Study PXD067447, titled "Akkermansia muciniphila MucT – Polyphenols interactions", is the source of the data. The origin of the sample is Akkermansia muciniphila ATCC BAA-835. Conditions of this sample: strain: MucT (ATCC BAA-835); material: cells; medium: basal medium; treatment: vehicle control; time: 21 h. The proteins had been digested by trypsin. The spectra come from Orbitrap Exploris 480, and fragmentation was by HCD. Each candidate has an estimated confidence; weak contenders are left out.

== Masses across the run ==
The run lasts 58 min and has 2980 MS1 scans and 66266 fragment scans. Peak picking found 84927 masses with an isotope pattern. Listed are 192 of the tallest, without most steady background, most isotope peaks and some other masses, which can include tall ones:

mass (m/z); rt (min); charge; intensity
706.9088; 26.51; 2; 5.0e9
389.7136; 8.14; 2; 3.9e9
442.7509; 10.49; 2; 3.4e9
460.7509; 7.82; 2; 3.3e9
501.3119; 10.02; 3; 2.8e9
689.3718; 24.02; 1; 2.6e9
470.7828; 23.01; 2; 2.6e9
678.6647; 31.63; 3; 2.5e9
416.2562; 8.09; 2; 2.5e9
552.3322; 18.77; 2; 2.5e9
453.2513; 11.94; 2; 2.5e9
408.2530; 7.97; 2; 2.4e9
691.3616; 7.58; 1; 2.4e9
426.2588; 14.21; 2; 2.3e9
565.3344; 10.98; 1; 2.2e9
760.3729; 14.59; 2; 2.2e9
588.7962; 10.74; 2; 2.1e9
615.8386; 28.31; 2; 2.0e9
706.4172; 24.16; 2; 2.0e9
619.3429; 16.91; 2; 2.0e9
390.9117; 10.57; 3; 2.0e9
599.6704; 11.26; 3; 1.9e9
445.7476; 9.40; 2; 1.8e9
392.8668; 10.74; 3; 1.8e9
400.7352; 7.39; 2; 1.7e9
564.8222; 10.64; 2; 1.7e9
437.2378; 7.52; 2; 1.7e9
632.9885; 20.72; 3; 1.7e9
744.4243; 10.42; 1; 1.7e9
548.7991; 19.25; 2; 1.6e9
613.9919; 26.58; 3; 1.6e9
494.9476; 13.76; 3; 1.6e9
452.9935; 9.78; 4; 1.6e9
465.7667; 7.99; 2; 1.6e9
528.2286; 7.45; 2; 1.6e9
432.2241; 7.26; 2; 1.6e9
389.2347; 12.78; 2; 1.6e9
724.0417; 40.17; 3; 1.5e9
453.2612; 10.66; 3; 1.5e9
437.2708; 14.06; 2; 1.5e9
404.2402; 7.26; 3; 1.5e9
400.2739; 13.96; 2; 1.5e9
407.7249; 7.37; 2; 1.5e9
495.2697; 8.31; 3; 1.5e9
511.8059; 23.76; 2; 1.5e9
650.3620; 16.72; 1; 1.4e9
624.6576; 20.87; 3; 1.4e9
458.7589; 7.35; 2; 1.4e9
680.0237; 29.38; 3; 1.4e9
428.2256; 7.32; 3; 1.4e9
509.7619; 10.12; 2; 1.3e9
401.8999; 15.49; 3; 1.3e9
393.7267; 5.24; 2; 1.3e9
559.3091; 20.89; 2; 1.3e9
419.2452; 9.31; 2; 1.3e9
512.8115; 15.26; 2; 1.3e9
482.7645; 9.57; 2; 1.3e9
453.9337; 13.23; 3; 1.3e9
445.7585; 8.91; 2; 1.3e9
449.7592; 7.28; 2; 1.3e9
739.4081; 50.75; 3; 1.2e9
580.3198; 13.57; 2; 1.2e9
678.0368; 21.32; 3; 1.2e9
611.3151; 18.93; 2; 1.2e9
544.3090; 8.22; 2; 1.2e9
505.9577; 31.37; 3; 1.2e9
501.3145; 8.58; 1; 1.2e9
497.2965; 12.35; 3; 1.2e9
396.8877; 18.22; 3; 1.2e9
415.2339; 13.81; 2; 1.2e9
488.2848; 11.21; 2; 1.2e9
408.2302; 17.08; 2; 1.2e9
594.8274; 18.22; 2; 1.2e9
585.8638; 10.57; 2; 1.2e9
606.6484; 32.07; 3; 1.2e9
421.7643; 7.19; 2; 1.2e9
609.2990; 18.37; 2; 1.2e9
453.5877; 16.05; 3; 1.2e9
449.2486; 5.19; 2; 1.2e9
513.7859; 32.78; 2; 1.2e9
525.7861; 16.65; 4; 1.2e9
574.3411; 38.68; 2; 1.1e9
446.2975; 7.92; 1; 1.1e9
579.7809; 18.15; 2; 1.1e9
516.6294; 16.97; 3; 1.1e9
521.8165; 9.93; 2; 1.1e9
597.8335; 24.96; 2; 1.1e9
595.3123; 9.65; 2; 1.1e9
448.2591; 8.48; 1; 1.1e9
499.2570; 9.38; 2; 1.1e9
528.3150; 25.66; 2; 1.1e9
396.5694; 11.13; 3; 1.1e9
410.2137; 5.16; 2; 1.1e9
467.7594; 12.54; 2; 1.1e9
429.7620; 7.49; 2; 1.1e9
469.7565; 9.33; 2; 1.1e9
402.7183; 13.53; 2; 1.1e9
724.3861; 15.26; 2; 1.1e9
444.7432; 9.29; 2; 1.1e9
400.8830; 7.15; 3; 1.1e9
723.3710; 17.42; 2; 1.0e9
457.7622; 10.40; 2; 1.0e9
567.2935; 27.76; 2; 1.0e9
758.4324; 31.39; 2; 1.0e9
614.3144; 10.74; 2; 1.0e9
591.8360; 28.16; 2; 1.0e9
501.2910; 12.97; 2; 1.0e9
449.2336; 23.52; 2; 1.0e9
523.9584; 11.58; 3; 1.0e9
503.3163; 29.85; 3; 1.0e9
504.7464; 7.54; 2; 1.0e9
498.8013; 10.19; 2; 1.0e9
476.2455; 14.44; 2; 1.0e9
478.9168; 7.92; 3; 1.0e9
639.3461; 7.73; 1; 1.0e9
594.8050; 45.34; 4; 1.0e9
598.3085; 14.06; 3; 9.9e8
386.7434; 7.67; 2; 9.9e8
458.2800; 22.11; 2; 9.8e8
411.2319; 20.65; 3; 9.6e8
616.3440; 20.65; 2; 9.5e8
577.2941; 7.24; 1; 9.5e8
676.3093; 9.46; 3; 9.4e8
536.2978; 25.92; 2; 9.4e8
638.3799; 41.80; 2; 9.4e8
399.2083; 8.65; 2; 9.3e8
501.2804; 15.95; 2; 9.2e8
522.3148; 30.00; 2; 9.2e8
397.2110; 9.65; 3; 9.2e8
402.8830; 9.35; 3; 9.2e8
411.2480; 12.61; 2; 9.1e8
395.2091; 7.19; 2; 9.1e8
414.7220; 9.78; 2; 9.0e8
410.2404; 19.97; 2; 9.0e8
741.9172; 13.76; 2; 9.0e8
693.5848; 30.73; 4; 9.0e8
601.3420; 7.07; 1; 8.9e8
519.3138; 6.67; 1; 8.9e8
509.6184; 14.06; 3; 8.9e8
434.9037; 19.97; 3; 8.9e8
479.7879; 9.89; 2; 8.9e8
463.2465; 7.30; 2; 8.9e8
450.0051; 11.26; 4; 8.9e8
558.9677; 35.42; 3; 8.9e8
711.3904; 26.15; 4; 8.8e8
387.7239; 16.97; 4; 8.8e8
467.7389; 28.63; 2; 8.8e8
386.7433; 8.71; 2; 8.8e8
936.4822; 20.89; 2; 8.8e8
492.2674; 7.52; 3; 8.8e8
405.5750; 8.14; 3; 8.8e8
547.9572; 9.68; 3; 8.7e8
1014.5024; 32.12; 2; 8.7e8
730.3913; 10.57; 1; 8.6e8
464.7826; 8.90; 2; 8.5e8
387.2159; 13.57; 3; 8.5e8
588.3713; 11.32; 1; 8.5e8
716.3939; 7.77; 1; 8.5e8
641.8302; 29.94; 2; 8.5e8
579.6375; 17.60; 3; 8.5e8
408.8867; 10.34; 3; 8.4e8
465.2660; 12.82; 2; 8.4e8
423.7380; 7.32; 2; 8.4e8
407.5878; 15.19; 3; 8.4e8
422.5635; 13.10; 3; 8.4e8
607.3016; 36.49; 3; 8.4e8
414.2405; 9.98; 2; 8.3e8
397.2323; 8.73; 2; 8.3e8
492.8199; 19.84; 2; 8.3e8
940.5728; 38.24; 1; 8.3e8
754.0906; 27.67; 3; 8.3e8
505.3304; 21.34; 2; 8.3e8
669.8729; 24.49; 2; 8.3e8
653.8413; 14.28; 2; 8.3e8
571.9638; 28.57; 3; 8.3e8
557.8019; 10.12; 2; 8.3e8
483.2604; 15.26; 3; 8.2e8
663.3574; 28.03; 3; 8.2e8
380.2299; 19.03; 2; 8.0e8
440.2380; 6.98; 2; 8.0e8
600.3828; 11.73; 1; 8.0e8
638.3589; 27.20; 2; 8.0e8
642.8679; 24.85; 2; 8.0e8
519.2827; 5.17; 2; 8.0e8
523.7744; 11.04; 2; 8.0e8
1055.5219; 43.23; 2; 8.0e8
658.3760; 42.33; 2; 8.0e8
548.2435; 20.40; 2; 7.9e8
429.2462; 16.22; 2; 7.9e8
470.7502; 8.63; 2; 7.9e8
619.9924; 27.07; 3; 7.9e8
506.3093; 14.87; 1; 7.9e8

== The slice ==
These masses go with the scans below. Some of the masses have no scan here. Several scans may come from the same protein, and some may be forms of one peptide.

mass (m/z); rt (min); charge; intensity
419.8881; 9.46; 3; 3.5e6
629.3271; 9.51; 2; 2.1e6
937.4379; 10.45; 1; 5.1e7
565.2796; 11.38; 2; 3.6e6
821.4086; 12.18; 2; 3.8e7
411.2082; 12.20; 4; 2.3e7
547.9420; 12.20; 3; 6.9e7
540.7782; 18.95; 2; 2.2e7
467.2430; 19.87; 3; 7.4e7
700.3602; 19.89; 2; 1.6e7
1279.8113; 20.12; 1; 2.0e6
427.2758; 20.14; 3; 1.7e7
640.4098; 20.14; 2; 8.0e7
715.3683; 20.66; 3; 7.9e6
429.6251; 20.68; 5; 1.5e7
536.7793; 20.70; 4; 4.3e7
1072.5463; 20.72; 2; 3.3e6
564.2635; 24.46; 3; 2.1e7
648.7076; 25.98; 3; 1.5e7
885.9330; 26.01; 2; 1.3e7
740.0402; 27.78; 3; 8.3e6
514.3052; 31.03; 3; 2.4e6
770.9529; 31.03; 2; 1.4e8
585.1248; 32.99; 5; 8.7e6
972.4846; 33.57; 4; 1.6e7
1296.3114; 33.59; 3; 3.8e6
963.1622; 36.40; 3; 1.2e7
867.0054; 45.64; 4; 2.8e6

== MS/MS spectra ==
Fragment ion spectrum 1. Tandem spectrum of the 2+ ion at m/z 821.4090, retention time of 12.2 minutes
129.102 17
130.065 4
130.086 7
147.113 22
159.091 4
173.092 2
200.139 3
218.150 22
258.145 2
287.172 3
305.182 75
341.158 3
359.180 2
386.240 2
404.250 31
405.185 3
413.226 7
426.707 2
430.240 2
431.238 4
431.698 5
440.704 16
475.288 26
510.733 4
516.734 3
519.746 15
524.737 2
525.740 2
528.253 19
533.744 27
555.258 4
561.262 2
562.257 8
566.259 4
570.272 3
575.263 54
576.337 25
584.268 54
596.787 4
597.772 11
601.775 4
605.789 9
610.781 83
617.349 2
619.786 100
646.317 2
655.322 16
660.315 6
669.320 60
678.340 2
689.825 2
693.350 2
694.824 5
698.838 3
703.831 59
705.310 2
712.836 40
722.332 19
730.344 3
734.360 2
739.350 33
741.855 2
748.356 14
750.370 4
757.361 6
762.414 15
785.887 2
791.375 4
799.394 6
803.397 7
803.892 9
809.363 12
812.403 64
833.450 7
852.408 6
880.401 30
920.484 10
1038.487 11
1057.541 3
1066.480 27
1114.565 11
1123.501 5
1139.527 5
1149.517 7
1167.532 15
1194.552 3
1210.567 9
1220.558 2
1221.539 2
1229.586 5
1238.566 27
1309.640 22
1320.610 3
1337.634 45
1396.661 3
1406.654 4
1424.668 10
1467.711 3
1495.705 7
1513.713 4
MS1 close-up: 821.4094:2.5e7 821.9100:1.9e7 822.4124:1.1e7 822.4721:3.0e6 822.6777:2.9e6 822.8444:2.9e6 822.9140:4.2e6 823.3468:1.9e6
Likeliest peptide: AANRDGHSAWTAVSAK (very high, 99%)
Protein: Glycoside hydrolase family 31 (Amuc_1008, B2UQU9)
Peak labels: y1 at 147.113, y2 at 218.150, y3 at 305.182, y4 at 404.250, y5 at 475.288, y6 at 576.337, y7 at 762.414, y8 at 833.450, y9 at 920.484, y10 at 1057.541, y11 at 1114.565, y12 at 1229.586, y13++ at 693.350, y14++ at 750.370, y15++ at 785.887, b4 at 413.226, b5 at 528.253, b7 at 722.332, b8 at 809.363, b8++ at 405.185, b9 at 880.401, b9++ at 440.704, b10 at 1066.480, b10++ at 533.744, b11 at 1167.532, b11++ at 584.268, b12 at 1238.566, b12++ at 619.786, b13 at 1337.634, b13++ at 669.320, b14 at 1424.668, b14++ at 712.836, b15 at 1495.705, b15++ at 748.356, y1-H2O at 129.102, y1-NH3 at 130.086, y2-H2O at 200.139, y3-H2O at 287.172, y4-H2O at 386.240, y14-NH3++ at 741.855, b7-NH3 at 705.310, b9-H2O++ at 431.698, b10-H2O++ at 524.737, b11-H2O at 1149.517, b11-H2O++ at 575.263, b12-H2O at 1220.558, b12-NH3 at 1221.539, b12-H2O++ at 610.781, b13-NH3 at 1320.610, b13-H2O++ at 660.315, b14-H2O at 1406.654, b14-H2O++ at 703.831, b15-H2O++ at 739.350, a9 at 852.408, a10 at 1038.487, a11 at 1139.527, a12 at 1210.567, a13 at 1309.640, a15 at 1467.711, precursor-H2O++ at 812.403, TA internal at 173.092, AVS internal at 258.145, immonium W at 159.091

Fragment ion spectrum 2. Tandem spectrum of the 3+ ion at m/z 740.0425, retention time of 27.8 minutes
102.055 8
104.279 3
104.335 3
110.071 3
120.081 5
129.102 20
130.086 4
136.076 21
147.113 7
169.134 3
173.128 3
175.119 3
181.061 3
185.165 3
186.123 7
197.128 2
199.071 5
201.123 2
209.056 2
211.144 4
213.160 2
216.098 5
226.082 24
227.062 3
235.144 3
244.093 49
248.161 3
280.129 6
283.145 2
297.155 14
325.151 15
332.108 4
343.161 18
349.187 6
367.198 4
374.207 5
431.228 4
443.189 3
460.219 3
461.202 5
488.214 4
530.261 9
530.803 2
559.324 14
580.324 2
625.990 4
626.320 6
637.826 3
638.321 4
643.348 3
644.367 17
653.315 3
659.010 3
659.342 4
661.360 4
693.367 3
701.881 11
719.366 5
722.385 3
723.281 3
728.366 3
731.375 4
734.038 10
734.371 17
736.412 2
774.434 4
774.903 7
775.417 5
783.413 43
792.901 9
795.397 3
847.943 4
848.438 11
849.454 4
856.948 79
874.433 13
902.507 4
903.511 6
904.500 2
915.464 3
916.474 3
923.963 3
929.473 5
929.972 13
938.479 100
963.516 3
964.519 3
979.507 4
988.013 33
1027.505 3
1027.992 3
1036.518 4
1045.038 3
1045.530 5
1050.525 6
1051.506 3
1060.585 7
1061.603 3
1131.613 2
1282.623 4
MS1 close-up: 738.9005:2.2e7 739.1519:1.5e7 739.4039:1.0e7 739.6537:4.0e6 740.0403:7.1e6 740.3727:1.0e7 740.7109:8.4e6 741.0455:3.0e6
Likeliest peptide: ENVYFYDRAPNLNRFATK (very high, 99%)
Protein: Glycoside hydrolase family 31 (Amuc_1008, B2UQU9)
Peak labels: y1 at 147.113, y2 at 248.161, y6 at 736.412, y9 at 1060.585, y9++ at 530.803, y11++ at 644.367, y12++ at 701.881, y13++ at 783.413, y14++ at 856.948, y15++ at 938.479, y15+++ at 625.990, y16++ at 988.013, y16+++ at 659.010, y17++ at 1045.038, b2 at 244.093, b3 at 343.161, y1-H2O at 129.102, y1-NH3 at 130.086, y12-NH3++ at 693.367, y13-NH3++ at 774.903, y14-H2O++ at 847.943, y14-NH3++ at 848.438, y15-H2O++ at 929.473, y15-NH3++ at 929.972, y16-NH3++ at 979.507, b2-H2O at 226.082, b3-H2O at 325.151, b4-H2O at 488.214, b17-H2O++ at 1027.505, b17-NH3++ at 1027.992, a1 at 102.055, a2 at 216.098, precursor-H2O+++ at 734.038, precursor-NH3+++ at 734.371, immonium F at 120.081, immonium Y at 136.076, y15+++ 13C at 626.320, y16+++ 13C at 659.342

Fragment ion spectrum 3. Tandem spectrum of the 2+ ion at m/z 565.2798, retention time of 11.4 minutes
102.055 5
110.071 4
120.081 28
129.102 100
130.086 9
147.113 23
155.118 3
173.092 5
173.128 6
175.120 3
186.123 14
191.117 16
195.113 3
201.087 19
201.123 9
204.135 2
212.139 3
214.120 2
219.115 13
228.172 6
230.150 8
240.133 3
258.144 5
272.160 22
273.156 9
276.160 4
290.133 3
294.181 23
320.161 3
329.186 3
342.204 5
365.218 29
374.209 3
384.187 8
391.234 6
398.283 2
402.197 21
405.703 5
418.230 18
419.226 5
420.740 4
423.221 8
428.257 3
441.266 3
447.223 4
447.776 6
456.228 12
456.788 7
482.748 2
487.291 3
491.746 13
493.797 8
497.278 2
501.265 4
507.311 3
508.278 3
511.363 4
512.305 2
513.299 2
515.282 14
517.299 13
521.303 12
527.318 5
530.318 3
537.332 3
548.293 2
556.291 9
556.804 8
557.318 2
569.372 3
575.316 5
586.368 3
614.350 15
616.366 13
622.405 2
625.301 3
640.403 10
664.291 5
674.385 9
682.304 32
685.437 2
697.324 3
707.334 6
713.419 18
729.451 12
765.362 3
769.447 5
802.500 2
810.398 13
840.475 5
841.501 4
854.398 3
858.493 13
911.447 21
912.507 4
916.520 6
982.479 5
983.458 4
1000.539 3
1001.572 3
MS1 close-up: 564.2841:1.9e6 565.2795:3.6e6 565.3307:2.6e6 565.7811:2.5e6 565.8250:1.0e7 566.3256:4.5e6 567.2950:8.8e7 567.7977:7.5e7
Likeliest peptide: FATKGSDFEK (very high, 99%)
Protein: Glycoside hydrolase family 31 (Amuc_1008, B2UQU9)
Peak labels: y1 at 147.113, y3 at 423.221, y6 at 682.304, y7 at 810.398, y7++ at 405.703, y8 at 911.447, y8++ at 456.228, y9 at 982.479, y9++ at 491.746, b2 at 219.115, b3 at 320.161, b7 at 707.334, b8 at 854.398, y1-H2O at 129.102, y1-NH3 at 130.086, y2-H2O at 258.144, y6-H2O at 664.291, y8-H2O++ at 447.223, a2 at 191.117, immonium E at 102.055, immonium F at 120.081
Probable co-eluting peptide: SGKEIVVKAEA/2 at m/z 565.82, with b3 at 273.156, y3 at 290.133, b4 at 402.197, y4 at 418.230, b5 at 515.282, y5 at 517.299, b6 at 614.350, y6 at 616.366, b7 at 713.419, y7 at 729.451, y8 at 858.493

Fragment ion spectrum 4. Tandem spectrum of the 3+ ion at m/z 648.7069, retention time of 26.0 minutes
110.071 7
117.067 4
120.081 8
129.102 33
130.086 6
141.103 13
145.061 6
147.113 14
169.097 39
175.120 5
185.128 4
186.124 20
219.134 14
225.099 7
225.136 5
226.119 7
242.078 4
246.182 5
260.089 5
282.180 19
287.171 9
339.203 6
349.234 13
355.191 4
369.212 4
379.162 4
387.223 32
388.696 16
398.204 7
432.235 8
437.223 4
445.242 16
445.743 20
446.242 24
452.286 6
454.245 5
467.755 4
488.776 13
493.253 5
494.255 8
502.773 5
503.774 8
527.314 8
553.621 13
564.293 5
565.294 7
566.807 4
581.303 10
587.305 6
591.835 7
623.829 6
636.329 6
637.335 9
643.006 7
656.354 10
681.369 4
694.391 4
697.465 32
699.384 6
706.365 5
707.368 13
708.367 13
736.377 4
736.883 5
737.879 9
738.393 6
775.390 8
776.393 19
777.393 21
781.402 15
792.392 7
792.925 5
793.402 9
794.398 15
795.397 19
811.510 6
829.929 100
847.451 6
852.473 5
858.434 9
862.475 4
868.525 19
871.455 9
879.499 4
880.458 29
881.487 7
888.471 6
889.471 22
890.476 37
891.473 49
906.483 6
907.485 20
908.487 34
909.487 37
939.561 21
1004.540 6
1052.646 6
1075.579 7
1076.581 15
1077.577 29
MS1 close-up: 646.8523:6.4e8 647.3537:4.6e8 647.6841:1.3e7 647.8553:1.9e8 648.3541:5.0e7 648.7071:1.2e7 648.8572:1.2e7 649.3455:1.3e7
Likeliest peptide: GSDFEKKVIAGNPQLLVK picked at isotope +1 (very high, 99%)
Protein: Glycoside hydrolase family 31 (Amuc_1008, B2UQU9)
Peak labels: y1 at 147.113, y2 at 246.182, y6 at 697.465, y6++ at 349.234, y7 at 811.510, y8 at 868.525, y9 at 939.561, y10 at 1052.646, b2 at 145.061, b3 at 260.089, b7 at 792.392, b8 at 891.473, b9 at 1004.540, b9++ at 502.773, b10 at 1075.579, b11++ at 566.807, b12++ at 623.829, b14++ at 736.377, b15++ at 792.925, y1-H2O at 129.102, y1-NH3 at 130.086, b3-H2O at 242.078, b8-H2O++ at 437.223, b9-NH3++ at 494.255, b17-NH3++ at 890.476, a2 at 117.067, PQL internal at 339.203, PQLL internal at 452.286, immonium F at 120.081, b14++ 13C at 736.883, b7 13C at 793.402, b10 13C at 1076.581

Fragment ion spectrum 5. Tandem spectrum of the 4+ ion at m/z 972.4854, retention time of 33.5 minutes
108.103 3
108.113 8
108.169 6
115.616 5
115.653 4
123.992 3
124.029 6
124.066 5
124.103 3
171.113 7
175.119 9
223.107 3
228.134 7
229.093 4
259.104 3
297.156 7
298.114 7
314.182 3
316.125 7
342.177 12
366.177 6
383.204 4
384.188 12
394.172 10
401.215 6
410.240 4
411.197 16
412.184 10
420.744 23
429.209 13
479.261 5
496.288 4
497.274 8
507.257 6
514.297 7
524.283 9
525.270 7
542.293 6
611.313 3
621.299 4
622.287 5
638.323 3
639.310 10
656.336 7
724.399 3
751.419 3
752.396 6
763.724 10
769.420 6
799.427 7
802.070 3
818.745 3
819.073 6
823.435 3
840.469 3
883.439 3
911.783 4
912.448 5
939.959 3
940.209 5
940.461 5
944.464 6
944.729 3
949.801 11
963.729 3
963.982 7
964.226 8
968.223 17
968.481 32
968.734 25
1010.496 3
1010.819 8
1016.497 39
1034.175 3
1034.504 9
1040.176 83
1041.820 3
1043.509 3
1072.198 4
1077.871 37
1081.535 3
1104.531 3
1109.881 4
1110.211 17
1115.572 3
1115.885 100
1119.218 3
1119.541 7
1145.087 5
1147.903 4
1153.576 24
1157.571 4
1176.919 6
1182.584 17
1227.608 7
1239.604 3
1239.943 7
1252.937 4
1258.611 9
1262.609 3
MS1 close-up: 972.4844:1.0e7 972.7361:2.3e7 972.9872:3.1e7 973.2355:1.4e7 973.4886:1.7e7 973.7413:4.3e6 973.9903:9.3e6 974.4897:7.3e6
Likeliest peptide: IGGNSINLAEANSLEDFKSRENVYFYDRAPNLNR (high, 90%)
Protein: Glycoside hydrolase family 31 (Amuc_1008, B2UQU9)
Peak labels: y1 at 175.119, y7++ at 420.744, y15++ at 963.982, y18++ at 1145.087, y18+++ at 763.724, y19+++ at 802.070, y22+++ at 911.783, y23+++ at 949.801, y26+++ at 1040.176, y27+++ at 1077.871, y28+++ at 1115.885, y29+++ at 1153.576, y30+++ at 1182.584, y32+++ at 1239.604, y33+++ at 1258.611, b2 at 171.113, b3 at 228.134, b4 at 342.177, b5 at 429.209, b6 at 542.293, b7 at 656.336, b8 at 769.420, b5-H2O at 411.197, b5-NH3 at 412.184, b6-H2O at 524.283, b6-NH3 at 525.270, b7-H2O at 638.323, b7-NH3 at 639.310, b8-NH3 at 752.396, b9-NH3 at 823.435, a4 at 314.182, a5 at 401.215, a6 at 514.297, precursor-NH3++++ at 968.223, GGN internal at 229.093, GNS internal at 259.104, GGNS internal at 316.125, precursor-NH3++++ 13C at 968.481, precursor-NH3++++ 13C2 at 968.734, y32+++ 13C at 1239.943

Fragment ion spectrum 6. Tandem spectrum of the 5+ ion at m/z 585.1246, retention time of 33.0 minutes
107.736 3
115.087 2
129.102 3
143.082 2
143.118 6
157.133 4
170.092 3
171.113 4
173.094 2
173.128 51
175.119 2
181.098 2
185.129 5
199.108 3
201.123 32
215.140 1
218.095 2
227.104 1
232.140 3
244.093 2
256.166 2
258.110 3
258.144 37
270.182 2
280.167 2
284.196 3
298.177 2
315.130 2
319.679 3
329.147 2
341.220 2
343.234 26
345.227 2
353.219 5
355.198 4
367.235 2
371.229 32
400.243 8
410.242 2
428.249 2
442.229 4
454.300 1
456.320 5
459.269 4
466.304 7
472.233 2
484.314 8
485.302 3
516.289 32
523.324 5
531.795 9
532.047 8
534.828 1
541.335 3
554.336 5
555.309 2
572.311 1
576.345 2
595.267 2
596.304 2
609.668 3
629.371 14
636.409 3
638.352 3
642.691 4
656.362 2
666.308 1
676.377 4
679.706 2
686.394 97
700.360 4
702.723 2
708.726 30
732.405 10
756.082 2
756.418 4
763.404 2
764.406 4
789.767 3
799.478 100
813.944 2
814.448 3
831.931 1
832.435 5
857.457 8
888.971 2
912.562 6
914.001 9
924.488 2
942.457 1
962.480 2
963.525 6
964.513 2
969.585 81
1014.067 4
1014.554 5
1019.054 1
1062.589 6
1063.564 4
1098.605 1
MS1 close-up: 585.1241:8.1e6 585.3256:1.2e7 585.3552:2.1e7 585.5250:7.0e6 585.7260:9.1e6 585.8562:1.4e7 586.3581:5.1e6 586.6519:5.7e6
Likeliest peptide: LAAADITAAPTVLSVKGFRFEPAEKYR (very high, 99%)
Protein: Glycoside hydrolase family 31 (Amuc_1008, B2UQU9)
Peak labels: y1 at 175.119, y4+++ at 199.108, y6 at 763.404, y11++ at 700.360, y12++ at 764.406, y13++ at 813.944, y14++ at 857.457, y15++ at 914.001, y15+++ at 609.668, y16++ at 963.525, y16+++ at 642.691, y17++ at 1014.067, y17+++ at 676.377, y18++ at 1062.589, y18+++ at 708.726, y19+++ at 732.405, y20+++ at 756.082, y21+++ at 789.767, b2 at 185.129, b3 at 256.166, b5 at 442.229, b6 at 555.309, b7 at 656.362, b7-H2O at 638.352, a2 at 157.133, y20+++ 13C at 756.418, y13++ 13C at 814.448
Probable co-eluting peptide: TVGIIGLGNIGR/2 at m/z 585.36, with b2 at 201.123, y2 at 232.140, b3 at 258.144, y3 at 345.227, b4 at 371.229, y4 at 459.269, b5 at 484.314, y5 at 516.289, b6 at 541.335, y6 at 629.371, y7 at 686.394, y8 at 799.478, y9 at 912.562, y10 at 969.585

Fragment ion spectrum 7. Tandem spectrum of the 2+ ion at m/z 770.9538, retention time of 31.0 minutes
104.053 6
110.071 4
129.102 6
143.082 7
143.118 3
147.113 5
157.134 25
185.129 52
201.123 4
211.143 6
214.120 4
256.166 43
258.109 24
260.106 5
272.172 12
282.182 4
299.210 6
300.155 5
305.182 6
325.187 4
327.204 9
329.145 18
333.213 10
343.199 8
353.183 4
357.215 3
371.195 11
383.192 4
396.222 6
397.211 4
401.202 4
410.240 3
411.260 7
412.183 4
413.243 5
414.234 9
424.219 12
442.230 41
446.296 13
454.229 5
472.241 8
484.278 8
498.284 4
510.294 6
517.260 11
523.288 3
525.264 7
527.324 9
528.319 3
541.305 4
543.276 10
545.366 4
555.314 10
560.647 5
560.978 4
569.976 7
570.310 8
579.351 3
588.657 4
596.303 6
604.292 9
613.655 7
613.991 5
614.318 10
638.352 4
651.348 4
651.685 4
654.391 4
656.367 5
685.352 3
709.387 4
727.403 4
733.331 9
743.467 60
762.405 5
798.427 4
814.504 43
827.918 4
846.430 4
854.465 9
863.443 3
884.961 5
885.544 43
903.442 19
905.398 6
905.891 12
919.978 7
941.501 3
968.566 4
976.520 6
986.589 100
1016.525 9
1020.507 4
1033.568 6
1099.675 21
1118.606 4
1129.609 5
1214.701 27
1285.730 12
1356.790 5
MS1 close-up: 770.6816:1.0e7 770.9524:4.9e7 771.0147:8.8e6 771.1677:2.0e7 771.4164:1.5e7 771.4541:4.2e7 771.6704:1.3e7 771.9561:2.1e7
Against scan 6, this peptide measures about 1380.69 Da lighter. The peaks in common include scan 6's b2, b3, b5, b6 and b7.
Likeliest peptide: LAAADITAAPTVLSVK (very high, 99%)
Protein: Glycoside hydrolase family 31 (Amuc_1008, B2UQU9)
Peak labels: y1 at 147.113, y3 at 333.213, y4 at 446.296, y5 at 545.366, y7 at 743.467, y8 at 814.504, y9 at 885.544, y10 at 986.589, y11 at 1099.675, y12 at 1214.701, y13 at 1285.730, b2 at 185.129, b3 at 256.166, b4 at 327.204, b5 at 442.230, b6 at 555.314, b7 at 656.367, b8 at 727.403, y1-H2O at 129.102, b5-H2O at 424.219, b7-H2O at 638.352, b8-H2O at 709.387, a2 at 157.134, a4 at 299.210, a5 at 414.234, AA internal at 143.082, TV internal at 201.123, AAA internal at 214.120, AAD internal at 258.109, ADI internal at 300.155, AAAD internal at 329.145, ITAA internal at 357.215, AADI internal at 371.195, ADIT internal at 401.202, PTVL internal at 411.260
Probable co-eluting peptide: IASAIARKNKWMAEHMLLLGIESPDGTK/4 at m/z 770.92, with y3 at 305.182, b4 at 343.199, y5 at 517.260, y6 at 604.292, y9 at 903.442, y10 at 1016.525, y11 at 1129.609

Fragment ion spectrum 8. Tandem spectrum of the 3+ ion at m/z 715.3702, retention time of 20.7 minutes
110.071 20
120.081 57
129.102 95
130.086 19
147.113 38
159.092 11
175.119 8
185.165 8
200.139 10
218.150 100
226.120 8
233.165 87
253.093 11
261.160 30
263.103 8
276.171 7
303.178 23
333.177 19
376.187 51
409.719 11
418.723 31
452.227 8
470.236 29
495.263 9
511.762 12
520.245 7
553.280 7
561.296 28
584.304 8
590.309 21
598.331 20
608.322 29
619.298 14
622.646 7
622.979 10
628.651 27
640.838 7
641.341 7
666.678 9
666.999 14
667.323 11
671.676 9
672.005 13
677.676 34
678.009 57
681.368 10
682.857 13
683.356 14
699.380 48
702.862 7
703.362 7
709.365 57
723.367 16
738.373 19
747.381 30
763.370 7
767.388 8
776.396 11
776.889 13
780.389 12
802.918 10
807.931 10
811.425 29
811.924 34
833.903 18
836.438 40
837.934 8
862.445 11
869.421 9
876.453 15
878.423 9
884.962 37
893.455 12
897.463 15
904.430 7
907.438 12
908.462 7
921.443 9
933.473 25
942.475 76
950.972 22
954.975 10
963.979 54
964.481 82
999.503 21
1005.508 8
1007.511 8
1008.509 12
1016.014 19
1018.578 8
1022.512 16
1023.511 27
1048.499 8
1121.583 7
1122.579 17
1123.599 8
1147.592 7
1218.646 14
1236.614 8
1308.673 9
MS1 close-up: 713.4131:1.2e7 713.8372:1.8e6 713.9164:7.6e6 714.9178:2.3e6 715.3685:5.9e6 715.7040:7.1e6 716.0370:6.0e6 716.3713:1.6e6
Likeliest peptide: LFDFKEKDVWHTKHDAK (very high, 99%)
Protein: Glycoside hydrolase family 31 (Amuc_1008, B2UQU9)
Peak labels: y1 at 147.113, y2 at 218.150, y3 at 333.177, y4 at 470.236, y5 at 598.331, y6 at 699.380, y7 at 836.438, y7++ at 418.723, y8 at 1022.512, y8++ at 511.762, y9 at 1121.583, y9++ at 561.296, y10 at 1236.614, y11++ at 682.857, y12++ at 747.381, y13++ at 811.425, y14++ at 884.962, y14+++ at 590.309, y15++ at 942.475, y15+++ at 628.651, y16++ at 1016.014, y16+++ at 677.676, b2 at 261.160, b3 at 376.187, b6 at 780.389, b8 at 1023.511, b9 at 1122.579, b10 at 1308.673, b11++ at 723.367, b13++ at 837.934, b15++ at 963.979, b16++ at 999.503, y1-H2O at 129.102, y1-NH3 at 130.086, y2-H2O at 200.139, y4-H2O at 452.227, y6-H2O at 681.368, y7-H2O++ at 409.719, y12-H2O++ at 738.373, y13-NH3++ at 802.918, y14-NH3++ at 876.453, y15-H2O++ at 933.473, b6-NH3 at 763.370, b8-H2O at 1005.508, b9-NH3++ at 553.280, b14-H2O++ at 897.463, b15-H2O++ at 954.975, a2 at 233.165, precursor-H2O+++ at 709.365, HD internal at 253.093, FD internal at 263.103, FK internal at 276.171, immonium H at 110.071, immonium F at 120.081, immonium W at 159.092, y16+++ 13C at 678.009, y11++ 13C at 683.356, y13++ 13C at 811.924, b15++ 13C at 964.481

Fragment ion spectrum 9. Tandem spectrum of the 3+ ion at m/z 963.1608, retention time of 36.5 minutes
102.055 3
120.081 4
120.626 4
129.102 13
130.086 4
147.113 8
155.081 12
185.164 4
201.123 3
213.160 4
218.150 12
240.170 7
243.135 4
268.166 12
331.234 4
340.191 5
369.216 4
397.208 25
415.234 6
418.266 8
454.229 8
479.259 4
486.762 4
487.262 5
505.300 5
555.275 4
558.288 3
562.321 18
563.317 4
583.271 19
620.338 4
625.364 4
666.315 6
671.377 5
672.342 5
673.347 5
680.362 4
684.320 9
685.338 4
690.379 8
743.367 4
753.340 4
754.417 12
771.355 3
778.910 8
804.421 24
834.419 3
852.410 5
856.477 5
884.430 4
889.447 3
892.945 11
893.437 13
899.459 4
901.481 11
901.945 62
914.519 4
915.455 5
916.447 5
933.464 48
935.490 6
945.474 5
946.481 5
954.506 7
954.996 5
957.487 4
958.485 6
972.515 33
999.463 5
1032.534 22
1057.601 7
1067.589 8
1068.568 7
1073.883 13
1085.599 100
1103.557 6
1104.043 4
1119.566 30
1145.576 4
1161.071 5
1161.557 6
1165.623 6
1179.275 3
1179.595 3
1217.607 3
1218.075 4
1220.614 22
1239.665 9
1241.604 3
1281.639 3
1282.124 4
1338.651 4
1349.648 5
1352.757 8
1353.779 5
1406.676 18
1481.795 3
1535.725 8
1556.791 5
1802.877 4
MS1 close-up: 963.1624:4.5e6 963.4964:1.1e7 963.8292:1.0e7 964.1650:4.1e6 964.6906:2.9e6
Likeliest peptide: TKANPLEFAIPGIEGETSVENQGSSLAK (very high, 99%)
Protein: Glycoside hydrolase family 31 (Amuc_1008, B2UQU9)
Peak labels: y1 at 147.113, y2 at 218.150, y3 at 331.234, y4 at 418.266, y5 at 505.300, y6 at 562.321, y7 at 690.379, y8 at 804.421, y9 at 933.464, y10 at 1032.534, y11 at 1119.566, y12 at 1220.614, y13 at 1349.648, y14 at 1406.676, y15 at 1535.725, y18 at 1802.877, y18++ at 901.945, y19++ at 958.485, b4 at 415.234, b6 at 625.364, b7 at 754.417, b8 at 901.481, b9 at 972.515, b9++ at 486.762, b10 at 1085.599, b12 at 1239.665, b12++ at 620.338, b13 at 1352.757, b14 at 1481.795, y1-H2O at 129.102, y1-NH3 at 130.086, y2-NH3 at 201.123, y7-NH3 at 673.347, y9-H2O at 915.455, y9-NH3 at 916.447, y18-H2O++ at 892.945, y18-NH3++ at 893.437, y23-H2O++ at 1179.595, b9-H2O at 954.506, b10-H2O at 1067.589, b10-NH3 at 1068.568, b11-NH3 at 1165.623, a10 at 1057.601, precursor-NH3+++ at 957.487, PG internal at 155.081, LE internal at 243.135, IPG internal at 268.166, PGIE internal at 397.208, NPLE internal at 454.229, PLEFA internal at 558.288, PGIEGE internal at 583.271, PLEFAI internal at 671.377, immonium E at 102.055, immonium F at 120.081, b9++ 13C at 487.262

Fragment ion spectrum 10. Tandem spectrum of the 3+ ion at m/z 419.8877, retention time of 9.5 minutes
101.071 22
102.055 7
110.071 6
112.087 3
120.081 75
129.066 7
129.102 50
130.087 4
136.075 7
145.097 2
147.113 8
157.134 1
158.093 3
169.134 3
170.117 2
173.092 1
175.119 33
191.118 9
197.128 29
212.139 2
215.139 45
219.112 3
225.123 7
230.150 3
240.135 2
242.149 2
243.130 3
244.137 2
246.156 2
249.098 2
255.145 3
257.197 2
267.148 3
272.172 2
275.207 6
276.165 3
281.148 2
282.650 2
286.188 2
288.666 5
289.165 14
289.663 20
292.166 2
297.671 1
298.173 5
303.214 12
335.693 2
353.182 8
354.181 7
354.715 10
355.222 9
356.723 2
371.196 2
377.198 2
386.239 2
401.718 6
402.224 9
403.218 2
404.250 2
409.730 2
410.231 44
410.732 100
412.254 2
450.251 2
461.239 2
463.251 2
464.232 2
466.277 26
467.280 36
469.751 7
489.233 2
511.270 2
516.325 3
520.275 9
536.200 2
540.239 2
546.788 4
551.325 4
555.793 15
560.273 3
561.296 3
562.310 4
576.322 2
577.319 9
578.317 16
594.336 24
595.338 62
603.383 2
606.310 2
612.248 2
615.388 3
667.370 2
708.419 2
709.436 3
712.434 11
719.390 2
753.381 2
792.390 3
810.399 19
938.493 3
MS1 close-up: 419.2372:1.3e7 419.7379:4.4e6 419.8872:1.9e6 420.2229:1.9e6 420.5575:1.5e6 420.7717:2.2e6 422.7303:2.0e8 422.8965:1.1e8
Against scan 3, the neutral mass is about 128.10 Da heavier. Shared peaks include scan 3's b2 and y1. Shifted by that mass, divided by the ion's charge: scan 3's y3 to 551.325 (y4 here), y6 to 810.399 (y7 here), y7 to 938.493 (y8 here), y7++ to 469.751 (y8++ here), y8++ to 520.275 (y9++ here).
Likeliest peptide: FATKGSDFEKK (very high, 99%)
Protein: Glycoside hydrolase family 31 (Amuc_1008, B2UQU9)
Peak labels: y1 at 147.113, y2 at 275.207, y3 at 404.250, y4 at 551.325, y4++ at 276.165, y6 at 753.381, y6++ at 377.198, y7 at 810.399, y8 at 938.493, y8++ at 469.751, y9++ at 520.275, y10++ at 555.793, b2 at 219.112, y1-H2O at 129.102, y1-NH3 at 130.087, y2-H2O at 257.197, y3-H2O at 386.239, y7-H2O at 792.390, y8-NH3++ at 461.239, y9-H2O++ at 511.270, y10-H2O++ at 546.788, b5-H2O++ at 244.137, a2 at 191.118, a3 at 292.166, immonium E at 102.055, immonium F at 120.081

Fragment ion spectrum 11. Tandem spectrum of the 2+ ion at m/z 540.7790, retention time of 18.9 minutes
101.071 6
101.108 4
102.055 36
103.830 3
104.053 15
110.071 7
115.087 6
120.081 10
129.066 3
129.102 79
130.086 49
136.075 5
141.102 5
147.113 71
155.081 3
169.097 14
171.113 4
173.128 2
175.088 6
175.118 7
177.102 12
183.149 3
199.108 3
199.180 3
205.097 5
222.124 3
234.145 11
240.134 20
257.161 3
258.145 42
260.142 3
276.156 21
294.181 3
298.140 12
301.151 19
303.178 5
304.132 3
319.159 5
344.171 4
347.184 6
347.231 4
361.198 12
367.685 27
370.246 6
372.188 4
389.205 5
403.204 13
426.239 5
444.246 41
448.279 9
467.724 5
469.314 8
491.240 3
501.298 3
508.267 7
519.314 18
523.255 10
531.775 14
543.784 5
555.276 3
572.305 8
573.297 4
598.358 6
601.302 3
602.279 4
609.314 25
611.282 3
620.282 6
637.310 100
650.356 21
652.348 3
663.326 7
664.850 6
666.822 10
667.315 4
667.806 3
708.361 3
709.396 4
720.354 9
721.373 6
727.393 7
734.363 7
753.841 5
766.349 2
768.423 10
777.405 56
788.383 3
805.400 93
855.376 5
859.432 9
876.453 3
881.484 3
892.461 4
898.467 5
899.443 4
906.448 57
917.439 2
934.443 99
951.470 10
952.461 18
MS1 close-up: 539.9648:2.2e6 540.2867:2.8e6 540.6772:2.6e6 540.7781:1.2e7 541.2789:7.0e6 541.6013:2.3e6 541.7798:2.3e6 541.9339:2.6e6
Likeliest peptide: GFRFEPAEK (very high, 99%)
Protein: Glycoside hydrolase family 31 (Amuc_1008, B2UQU9)
Peak labels: y1 at 147.113, y2 at 276.156, y4 at 444.246, y6 at 720.354, y7 at 876.453, b2 at 205.097, b3 at 361.198, b4 at 508.267, b5 at 637.310, b5++ at 319.159, b6 at 734.363, b6++ at 367.685, b7 at 805.400, b7++ at 403.204, b8 at 934.443, b8++ at 467.724, y1-H2O at 129.102, y1-NH3 at 130.086, y2-H2O at 258.145, y4-H2O at 426.239, y5-H2O at 555.276, y7-NH3 at 859.432, b3-NH3 at 344.171, b4-NH3 at 491.240, b5-NH3 at 620.282, a2 at 177.102, a5 at 609.314, a7 at 777.405, a8 at 906.448, precursor-H2O++ at 531.775, PA-CO internal at 141.102, PA internal at 169.097, EPA internal at 298.140, immonium K at 101.108, immonium E at 102.055, immonium F at 120.081

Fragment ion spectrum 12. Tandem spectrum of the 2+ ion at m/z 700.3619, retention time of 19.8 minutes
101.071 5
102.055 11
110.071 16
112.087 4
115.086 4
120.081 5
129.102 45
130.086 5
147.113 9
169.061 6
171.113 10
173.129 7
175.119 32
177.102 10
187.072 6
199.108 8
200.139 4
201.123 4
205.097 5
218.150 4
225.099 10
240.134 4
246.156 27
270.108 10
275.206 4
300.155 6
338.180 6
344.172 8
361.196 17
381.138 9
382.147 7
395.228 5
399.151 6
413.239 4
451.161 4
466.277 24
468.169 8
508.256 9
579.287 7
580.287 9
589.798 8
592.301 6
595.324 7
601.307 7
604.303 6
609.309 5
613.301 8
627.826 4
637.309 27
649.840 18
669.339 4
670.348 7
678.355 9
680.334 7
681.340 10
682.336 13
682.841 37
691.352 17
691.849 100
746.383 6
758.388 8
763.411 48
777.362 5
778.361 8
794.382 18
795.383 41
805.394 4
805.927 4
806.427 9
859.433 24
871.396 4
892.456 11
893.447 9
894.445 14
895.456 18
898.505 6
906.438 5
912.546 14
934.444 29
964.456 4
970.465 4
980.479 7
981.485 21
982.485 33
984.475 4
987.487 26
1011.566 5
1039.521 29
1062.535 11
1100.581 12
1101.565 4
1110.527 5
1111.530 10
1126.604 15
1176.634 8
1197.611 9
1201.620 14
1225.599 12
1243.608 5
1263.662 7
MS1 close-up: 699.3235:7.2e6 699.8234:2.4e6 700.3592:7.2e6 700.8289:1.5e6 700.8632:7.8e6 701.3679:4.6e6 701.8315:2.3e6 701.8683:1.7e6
Relative to scan 11, the neutral mass is about 319.17 Da heavier. Recurring here: that scan's b2, b3, b5, b7 and b8. Shifted by that mass: that scan's y1 to 466.277 (y3 here), y2 to 595.324 (y4 here), y4 to 763.411 (y6 here), y6 to 1039.521 (y8 here).
Likeliest peptide: GFRFEPAEKYR (very high, 99%)
Protein: Glycoside hydrolase family 31 (Amuc_1008, B2UQU9)
Peak labels: y1 at 175.119, y2 at 338.180, y3 at 466.277, y4 at 595.324, y6 at 763.411, y7 at 892.456, y8 at 1039.521, b2 at 205.097, b3 at 361.196, b5 at 637.309, b7 at 805.394, b8 at 934.444, b9 at 1062.535, b10 at 1225.599, b10++ at 613.301, y6-NH3 at 746.383, y9-NH3++ at 589.798, b3-NH3 at 344.172, b10-H2O++ at 604.303, a2 at 177.102, a10 at 1197.611, precursor-H2O++ at 691.352, precursor-NH3++ at 691.849, FRFE internal at 580.287, immonium E at 102.055, immonium R-NH3 at 112.087, immonium F at 120.081
Probable co-eluting peptide: EGTESVNTAFDAR/2 at m/z 698.82, with b2 at 187.072, y2 at 246.156, y5 at 579.287, y6 at 680.334, y7 at 794.382, y8 at 893.447, y9 at 980.479

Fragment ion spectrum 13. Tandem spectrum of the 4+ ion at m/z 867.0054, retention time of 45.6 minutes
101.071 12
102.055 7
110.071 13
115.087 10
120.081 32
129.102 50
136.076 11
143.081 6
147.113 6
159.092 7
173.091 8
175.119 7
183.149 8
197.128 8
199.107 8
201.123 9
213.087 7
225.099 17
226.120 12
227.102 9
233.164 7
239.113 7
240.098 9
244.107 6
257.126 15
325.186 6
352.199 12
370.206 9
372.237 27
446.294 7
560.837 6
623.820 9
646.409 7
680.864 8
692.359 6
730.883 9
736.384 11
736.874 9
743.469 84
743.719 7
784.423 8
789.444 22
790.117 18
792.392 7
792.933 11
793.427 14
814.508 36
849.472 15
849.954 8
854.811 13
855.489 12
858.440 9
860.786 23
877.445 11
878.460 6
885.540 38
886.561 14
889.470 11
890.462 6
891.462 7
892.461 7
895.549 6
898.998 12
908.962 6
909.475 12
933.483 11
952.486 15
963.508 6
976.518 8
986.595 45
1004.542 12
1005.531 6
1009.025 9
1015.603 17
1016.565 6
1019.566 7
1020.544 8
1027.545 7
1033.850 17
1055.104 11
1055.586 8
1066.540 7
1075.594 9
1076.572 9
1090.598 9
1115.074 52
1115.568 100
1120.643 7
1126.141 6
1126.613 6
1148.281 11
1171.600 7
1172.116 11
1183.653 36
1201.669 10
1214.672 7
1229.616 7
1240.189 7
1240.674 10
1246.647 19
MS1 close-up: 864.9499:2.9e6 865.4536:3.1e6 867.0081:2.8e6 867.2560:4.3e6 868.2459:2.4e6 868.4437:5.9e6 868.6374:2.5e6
Against scan 7, this peptide measures about 1924.10 Da heavier. Recurring here: scan 7's y1, y4, y7, y8, y9 and y10.
Likeliest peptide: GSDFEKKVIAGNPQLLVKLAAADITAAPTVLSVK (high, 90%)
Protein: Glycoside hydrolase family 31 (Amuc_1008, B2UQU9)
Peak labels: y1 at 147.113, y4 at 446.294, y6 at 646.409, y7 at 743.469, y7++ at 372.237, y8 at 814.508, y9 at 885.540, y10 at 986.595, b7 at 792.392, b8 at 891.462, b9 at 1004.542, b10 at 1075.594, b12 at 1246.647, b12++ at 623.820, b14++ at 736.384, b15++ at 792.933, b16++ at 849.472, b17++ at 898.998, b20++ at 1055.104, b22++ at 1126.141, b23++ at 1183.653, b23+++ at 789.444, b24++ at 1240.189, y1-H2O at 129.102, b11-NH3 at 1115.568, b12-NH3 at 1229.616, b15-NH3++ at 784.423, AA-CO internal at 115.087, AA internal at 143.081, TA internal at 173.091, PT internal at 199.107, TV internal at 201.123, PQ internal at 226.120, immonium Q at 101.071, immonium E at 102.055, immonium F at 120.081, b8 13C at 892.461

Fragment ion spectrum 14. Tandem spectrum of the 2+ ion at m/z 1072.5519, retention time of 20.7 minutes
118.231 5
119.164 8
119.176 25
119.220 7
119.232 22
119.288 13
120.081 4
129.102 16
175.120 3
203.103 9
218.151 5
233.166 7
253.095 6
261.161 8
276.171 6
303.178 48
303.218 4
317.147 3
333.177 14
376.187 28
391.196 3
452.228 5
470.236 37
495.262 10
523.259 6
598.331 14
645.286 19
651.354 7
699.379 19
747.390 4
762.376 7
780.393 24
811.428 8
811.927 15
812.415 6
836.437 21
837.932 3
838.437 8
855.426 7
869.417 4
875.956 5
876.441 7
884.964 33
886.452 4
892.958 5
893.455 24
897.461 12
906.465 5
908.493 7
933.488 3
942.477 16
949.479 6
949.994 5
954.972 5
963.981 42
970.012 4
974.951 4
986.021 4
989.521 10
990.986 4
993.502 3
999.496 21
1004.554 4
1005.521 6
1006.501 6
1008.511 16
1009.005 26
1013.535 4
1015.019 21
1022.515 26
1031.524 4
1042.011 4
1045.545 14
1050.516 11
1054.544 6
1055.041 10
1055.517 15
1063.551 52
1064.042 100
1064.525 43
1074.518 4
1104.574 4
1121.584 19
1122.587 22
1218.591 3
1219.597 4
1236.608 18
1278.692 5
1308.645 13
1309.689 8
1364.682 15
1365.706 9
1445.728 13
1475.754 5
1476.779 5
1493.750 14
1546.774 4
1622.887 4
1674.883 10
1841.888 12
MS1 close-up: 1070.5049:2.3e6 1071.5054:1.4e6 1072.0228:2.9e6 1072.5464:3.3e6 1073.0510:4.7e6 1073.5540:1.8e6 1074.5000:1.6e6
Same neutral mass as scan 8, in a different charge state and at about the same time. Shared peaks include scan 8's y7, y8, y9, y10, y12++, y13++, y14++ and y15++.
Likeliest peptide: LFDFKEKDVWHTKHDAK (very high, 99%)
Protein: Glycoside hydrolase family 31 (Amuc_1008, B2UQU9)
Peak labels: y2 at 218.151, y3 at 333.177, y4 at 470.236, y5 at 598.331, y6 at 699.379, y7 at 836.437, y8 at 1022.515, y9 at 1121.584, y10 at 1236.608, y12 at 1493.750, y12++ at 747.390, y13++ at 811.428, y14++ at 884.964, y15++ at 942.477, b2 at 261.161, b3 at 376.187, b4 at 523.259, b5 at 651.354, b6 at 780.393, b7 at 908.493, b9 at 1122.587, b10 at 1308.645, b11 at 1445.728, b12 at 1546.774, b13 at 1674.883, b13++ at 837.932, b14++ at 906.465, b15++ at 963.981, b16++ at 999.496, y1-H2O at 129.102, y4-H2O at 452.228, y10-H2O at 1218.591, y10-NH3 at 1219.597, y12-H2O at 1475.754, y14-H2O++ at 875.956, y14-NH3++ at 876.441, b6-H2O at 762.376, b8-H2O at 1005.521, b8-NH3 at 1006.501, b9-H2O at 1104.574, b14-H2O++ at 897.461, b15-H2O++ at 954.972, b16-NH3++ at 990.986, a2 at 233.166, a4 at 495.262, precursor-H2O++ at 1063.551, precursor-NH3++ at 1064.042, HD internal at 253.095, FK internal at 276.171, DFK internal at 391.196, immonium F at 120.081, y13++ 13C at 811.927

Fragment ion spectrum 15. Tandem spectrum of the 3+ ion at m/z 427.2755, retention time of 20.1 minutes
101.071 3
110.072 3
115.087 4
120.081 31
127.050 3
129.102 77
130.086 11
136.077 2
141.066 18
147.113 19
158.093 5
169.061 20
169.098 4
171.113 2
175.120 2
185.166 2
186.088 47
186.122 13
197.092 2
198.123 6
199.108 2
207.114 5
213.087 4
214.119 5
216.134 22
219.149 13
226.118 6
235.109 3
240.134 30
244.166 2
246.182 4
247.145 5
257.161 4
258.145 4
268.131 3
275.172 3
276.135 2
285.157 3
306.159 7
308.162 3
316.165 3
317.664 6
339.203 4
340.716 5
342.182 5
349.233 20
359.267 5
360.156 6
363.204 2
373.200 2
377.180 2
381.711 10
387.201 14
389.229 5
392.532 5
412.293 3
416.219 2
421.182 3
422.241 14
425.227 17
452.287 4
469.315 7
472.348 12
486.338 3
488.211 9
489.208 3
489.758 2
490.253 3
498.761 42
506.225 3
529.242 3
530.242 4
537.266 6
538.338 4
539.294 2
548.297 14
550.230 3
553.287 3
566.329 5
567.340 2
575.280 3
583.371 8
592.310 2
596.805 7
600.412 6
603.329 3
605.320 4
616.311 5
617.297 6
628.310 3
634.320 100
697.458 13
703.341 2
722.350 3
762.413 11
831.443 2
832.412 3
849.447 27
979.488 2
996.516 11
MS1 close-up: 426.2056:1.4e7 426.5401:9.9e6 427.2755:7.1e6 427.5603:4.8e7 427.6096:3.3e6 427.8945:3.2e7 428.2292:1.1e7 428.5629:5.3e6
Likeliest peptide: KVIAGNPQLLVK (high, 90%)
Protein: Glycoside hydrolase family 31 (Amuc_1008, B2UQU9)
Peak labels: y1 at 147.113, y2 at 246.182, y3 at 359.267, y4 at 472.348, y5 at 600.412, y6 at 697.458, y6++ at 349.233, b4 at 412.293, b5 at 469.315, y1-H2O at 129.102, y1-NH3 at 130.086, b5-NH3 at 452.287, b6-NH3 at 566.329, immonium Q at 101.071
Probable co-eluting peptide: ANVFSKPDFQK/3 at m/z 427.56, with b2 at 186.088, y2 at 275.172, b3 at 285.157, y3 at 422.241, y4 at 537.266, y5 at 634.320, y6 at 762.413, y7 at 849.447, y8 at 996.516

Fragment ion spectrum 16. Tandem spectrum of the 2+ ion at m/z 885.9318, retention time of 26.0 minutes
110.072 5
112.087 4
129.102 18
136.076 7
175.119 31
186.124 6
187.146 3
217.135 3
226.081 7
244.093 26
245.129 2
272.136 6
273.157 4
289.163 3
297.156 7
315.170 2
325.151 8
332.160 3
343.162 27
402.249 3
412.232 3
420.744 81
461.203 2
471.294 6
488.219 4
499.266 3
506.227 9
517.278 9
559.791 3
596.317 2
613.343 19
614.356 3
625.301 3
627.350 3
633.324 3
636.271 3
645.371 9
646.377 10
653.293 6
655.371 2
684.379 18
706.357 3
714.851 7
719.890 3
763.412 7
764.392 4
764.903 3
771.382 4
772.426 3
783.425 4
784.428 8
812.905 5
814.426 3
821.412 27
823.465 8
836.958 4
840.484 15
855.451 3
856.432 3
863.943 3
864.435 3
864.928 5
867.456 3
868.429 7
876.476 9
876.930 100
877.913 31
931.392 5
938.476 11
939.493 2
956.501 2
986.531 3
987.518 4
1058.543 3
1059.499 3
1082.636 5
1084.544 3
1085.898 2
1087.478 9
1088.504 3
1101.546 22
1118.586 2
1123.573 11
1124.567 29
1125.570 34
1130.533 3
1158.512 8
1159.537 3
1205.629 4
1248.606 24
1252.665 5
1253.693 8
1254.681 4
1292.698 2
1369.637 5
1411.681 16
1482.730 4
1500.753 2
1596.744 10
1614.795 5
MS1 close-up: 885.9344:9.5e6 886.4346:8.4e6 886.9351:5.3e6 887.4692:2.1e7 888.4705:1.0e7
Compared with scan 2, this peptide measures about 447.26 Da lighter. The peaks in common include scan 2's b2 and b3. Moved by the same mass, divided by the ion's charge: that scan's y6 to 289.163 (y2 here), y9 to 613.343 (y5 here), y11++ to 420.744 (y7++ here), y13++ to 559.791 (y9++ here), y14++ to 633.324 (y10++ here).
Likeliest peptide: ENVYFYDRAPNLNR (very high, 99%)
Protein: Glycoside hydrolase family 31 (Amuc_1008, B2UQU9)
Peak labels: y1 at 175.119, y2 at 289.163, y3 at 402.249, y5 at 613.343, y6 at 684.379, y7 at 840.484, y7++ at 420.744, y9 at 1118.586, y9++ at 559.791, y10++ at 633.324, y11++ at 714.851, y12++ at 764.392, y13++ at 821.412, b2 at 244.093, b3 at 343.162, b4 at 506.227, b5 at 653.293, b7 at 931.392, b8 at 1087.478, b9 at 1158.512, b11 at 1369.637, b13 at 1596.744, y2-NH3 at 272.136, y4-NH3 at 499.266, y5-NH3 at 596.317, y7-NH3 at 823.465, y7-NH3++ at 412.232, y8-NH3 at 938.476, y9-NH3 at 1101.546, y10-NH3 at 1248.606, y11-NH3 at 1411.681, y13-NH3++ at 812.905, b2-H2O at 226.081, b3-H2O at 325.151, b4-H2O at 488.219, b5-NH3 at 636.271, a3 at 315.170, a5 at 625.301, a9 at 1130.533, precursor-H2O++ at 876.930, immonium R-NH3 at 112.087, immonium Y at 136.076

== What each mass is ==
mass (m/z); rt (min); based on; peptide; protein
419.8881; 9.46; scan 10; FATKGSDFEKK; Glycoside hydrolase family 31 (B2UQU9)
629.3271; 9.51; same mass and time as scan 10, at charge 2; FATKGSDFEKK; Glycoside hydrolase family 31 (B2UQU9)
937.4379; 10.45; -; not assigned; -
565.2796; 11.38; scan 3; FATKGSDFEK; Glycoside hydrolase family 31 (B2UQU9)
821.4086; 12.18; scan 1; AANRDGHSAWTAVSAK; Glycoside hydrolase family 31 (B2UQU9)
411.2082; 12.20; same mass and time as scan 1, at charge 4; AANRDGHSAWTAVSAK; Glycoside hydrolase family 31 (B2UQU9)
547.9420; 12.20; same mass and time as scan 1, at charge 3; AANRDGHSAWTAVSAK; Glycoside hydrolase family 31 (B2UQU9)
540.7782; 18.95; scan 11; GFRFEPAEK; Glycoside hydrolase family 31 (B2UQU9)
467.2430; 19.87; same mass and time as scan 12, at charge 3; GFRFEPAEKYR; Glycoside hydrolase family 31 (B2UQU9)
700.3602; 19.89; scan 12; GFRFEPAEKYR; Glycoside hydrolase family 31 (B2UQU9)
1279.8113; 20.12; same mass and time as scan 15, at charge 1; KVIAGNPQLLVK; Glycoside hydrolase family 31 (B2UQU9)
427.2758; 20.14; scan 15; KVIAGNPQLLVK; Glycoside hydrolase family 31 (B2UQU9)
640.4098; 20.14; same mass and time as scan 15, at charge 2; KVIAGNPQLLVK; Glycoside hydrolase family 31 (B2UQU9)
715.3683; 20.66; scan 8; LFDFKEKDVWHTKHDAK; Glycoside hydrolase family 31 (B2UQU9)
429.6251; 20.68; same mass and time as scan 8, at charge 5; LFDFKEKDVWHTKHDAK; Glycoside hydrolase family 31 (B2UQU9)
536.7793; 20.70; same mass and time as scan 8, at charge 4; LFDFKEKDVWHTKHDAK; Glycoside hydrolase family 31 (B2UQU9)
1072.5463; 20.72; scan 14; LFDFKEKDVWHTKHDAK; Glycoside hydrolase family 31 (B2UQU9)
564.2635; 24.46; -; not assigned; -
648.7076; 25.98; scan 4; GSDFEKKVIAGNPQLLVK picked at isotope +1; Glycoside hydrolase family 31 (B2UQU9)
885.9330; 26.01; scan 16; ENVYFYDRAPNLNR; Glycoside hydrolase family 31 (B2UQU9)
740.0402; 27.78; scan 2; ENVYFYDRAPNLNRFATK; Glycoside hydrolase family 31 (B2UQU9)
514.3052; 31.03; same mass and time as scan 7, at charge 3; LAAADITAAPTVLSVK; Glycoside hydrolase family 31 (B2UQU9)
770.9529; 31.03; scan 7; LAAADITAAPTVLSVK; Glycoside hydrolase family 31 (B2UQU9)
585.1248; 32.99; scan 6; LAAADITAAPTVLSVKGFRFEPAEKYR; Glycoside hydrolase family 31 (B2UQU9)
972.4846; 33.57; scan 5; IGGNSINLAEANSLEDFKSRENVYFYDRAPNLNR; Glycoside hydrolase family 31 (B2UQU9)
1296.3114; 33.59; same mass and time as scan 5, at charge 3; IGGNSINLAEANSLEDFKSRENVYFYDRAPNLNR; Glycoside hydrolase family 31 (B2UQU9)
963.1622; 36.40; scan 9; TKANPLEFAIPGIEGETSVENQGSSLAK; Glycoside hydrolase family 31 (B2UQU9)
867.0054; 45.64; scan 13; GSDFEKKVIAGNPQLLVKLAAADITAAPTVLSVK; Glycoside hydrolase family 31 (B2UQU9)

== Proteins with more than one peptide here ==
- Scans 1, 2, 3, 4, 5, 6, 7, 8, 9, 10, 11, 12, 13, 14, 15 and 16: 15 peptides of Glycoside hydrolase family 31 (Amuc_1008, B2UQU9). These scans cover residues 772-854 and 925-985 of its 1311 residues.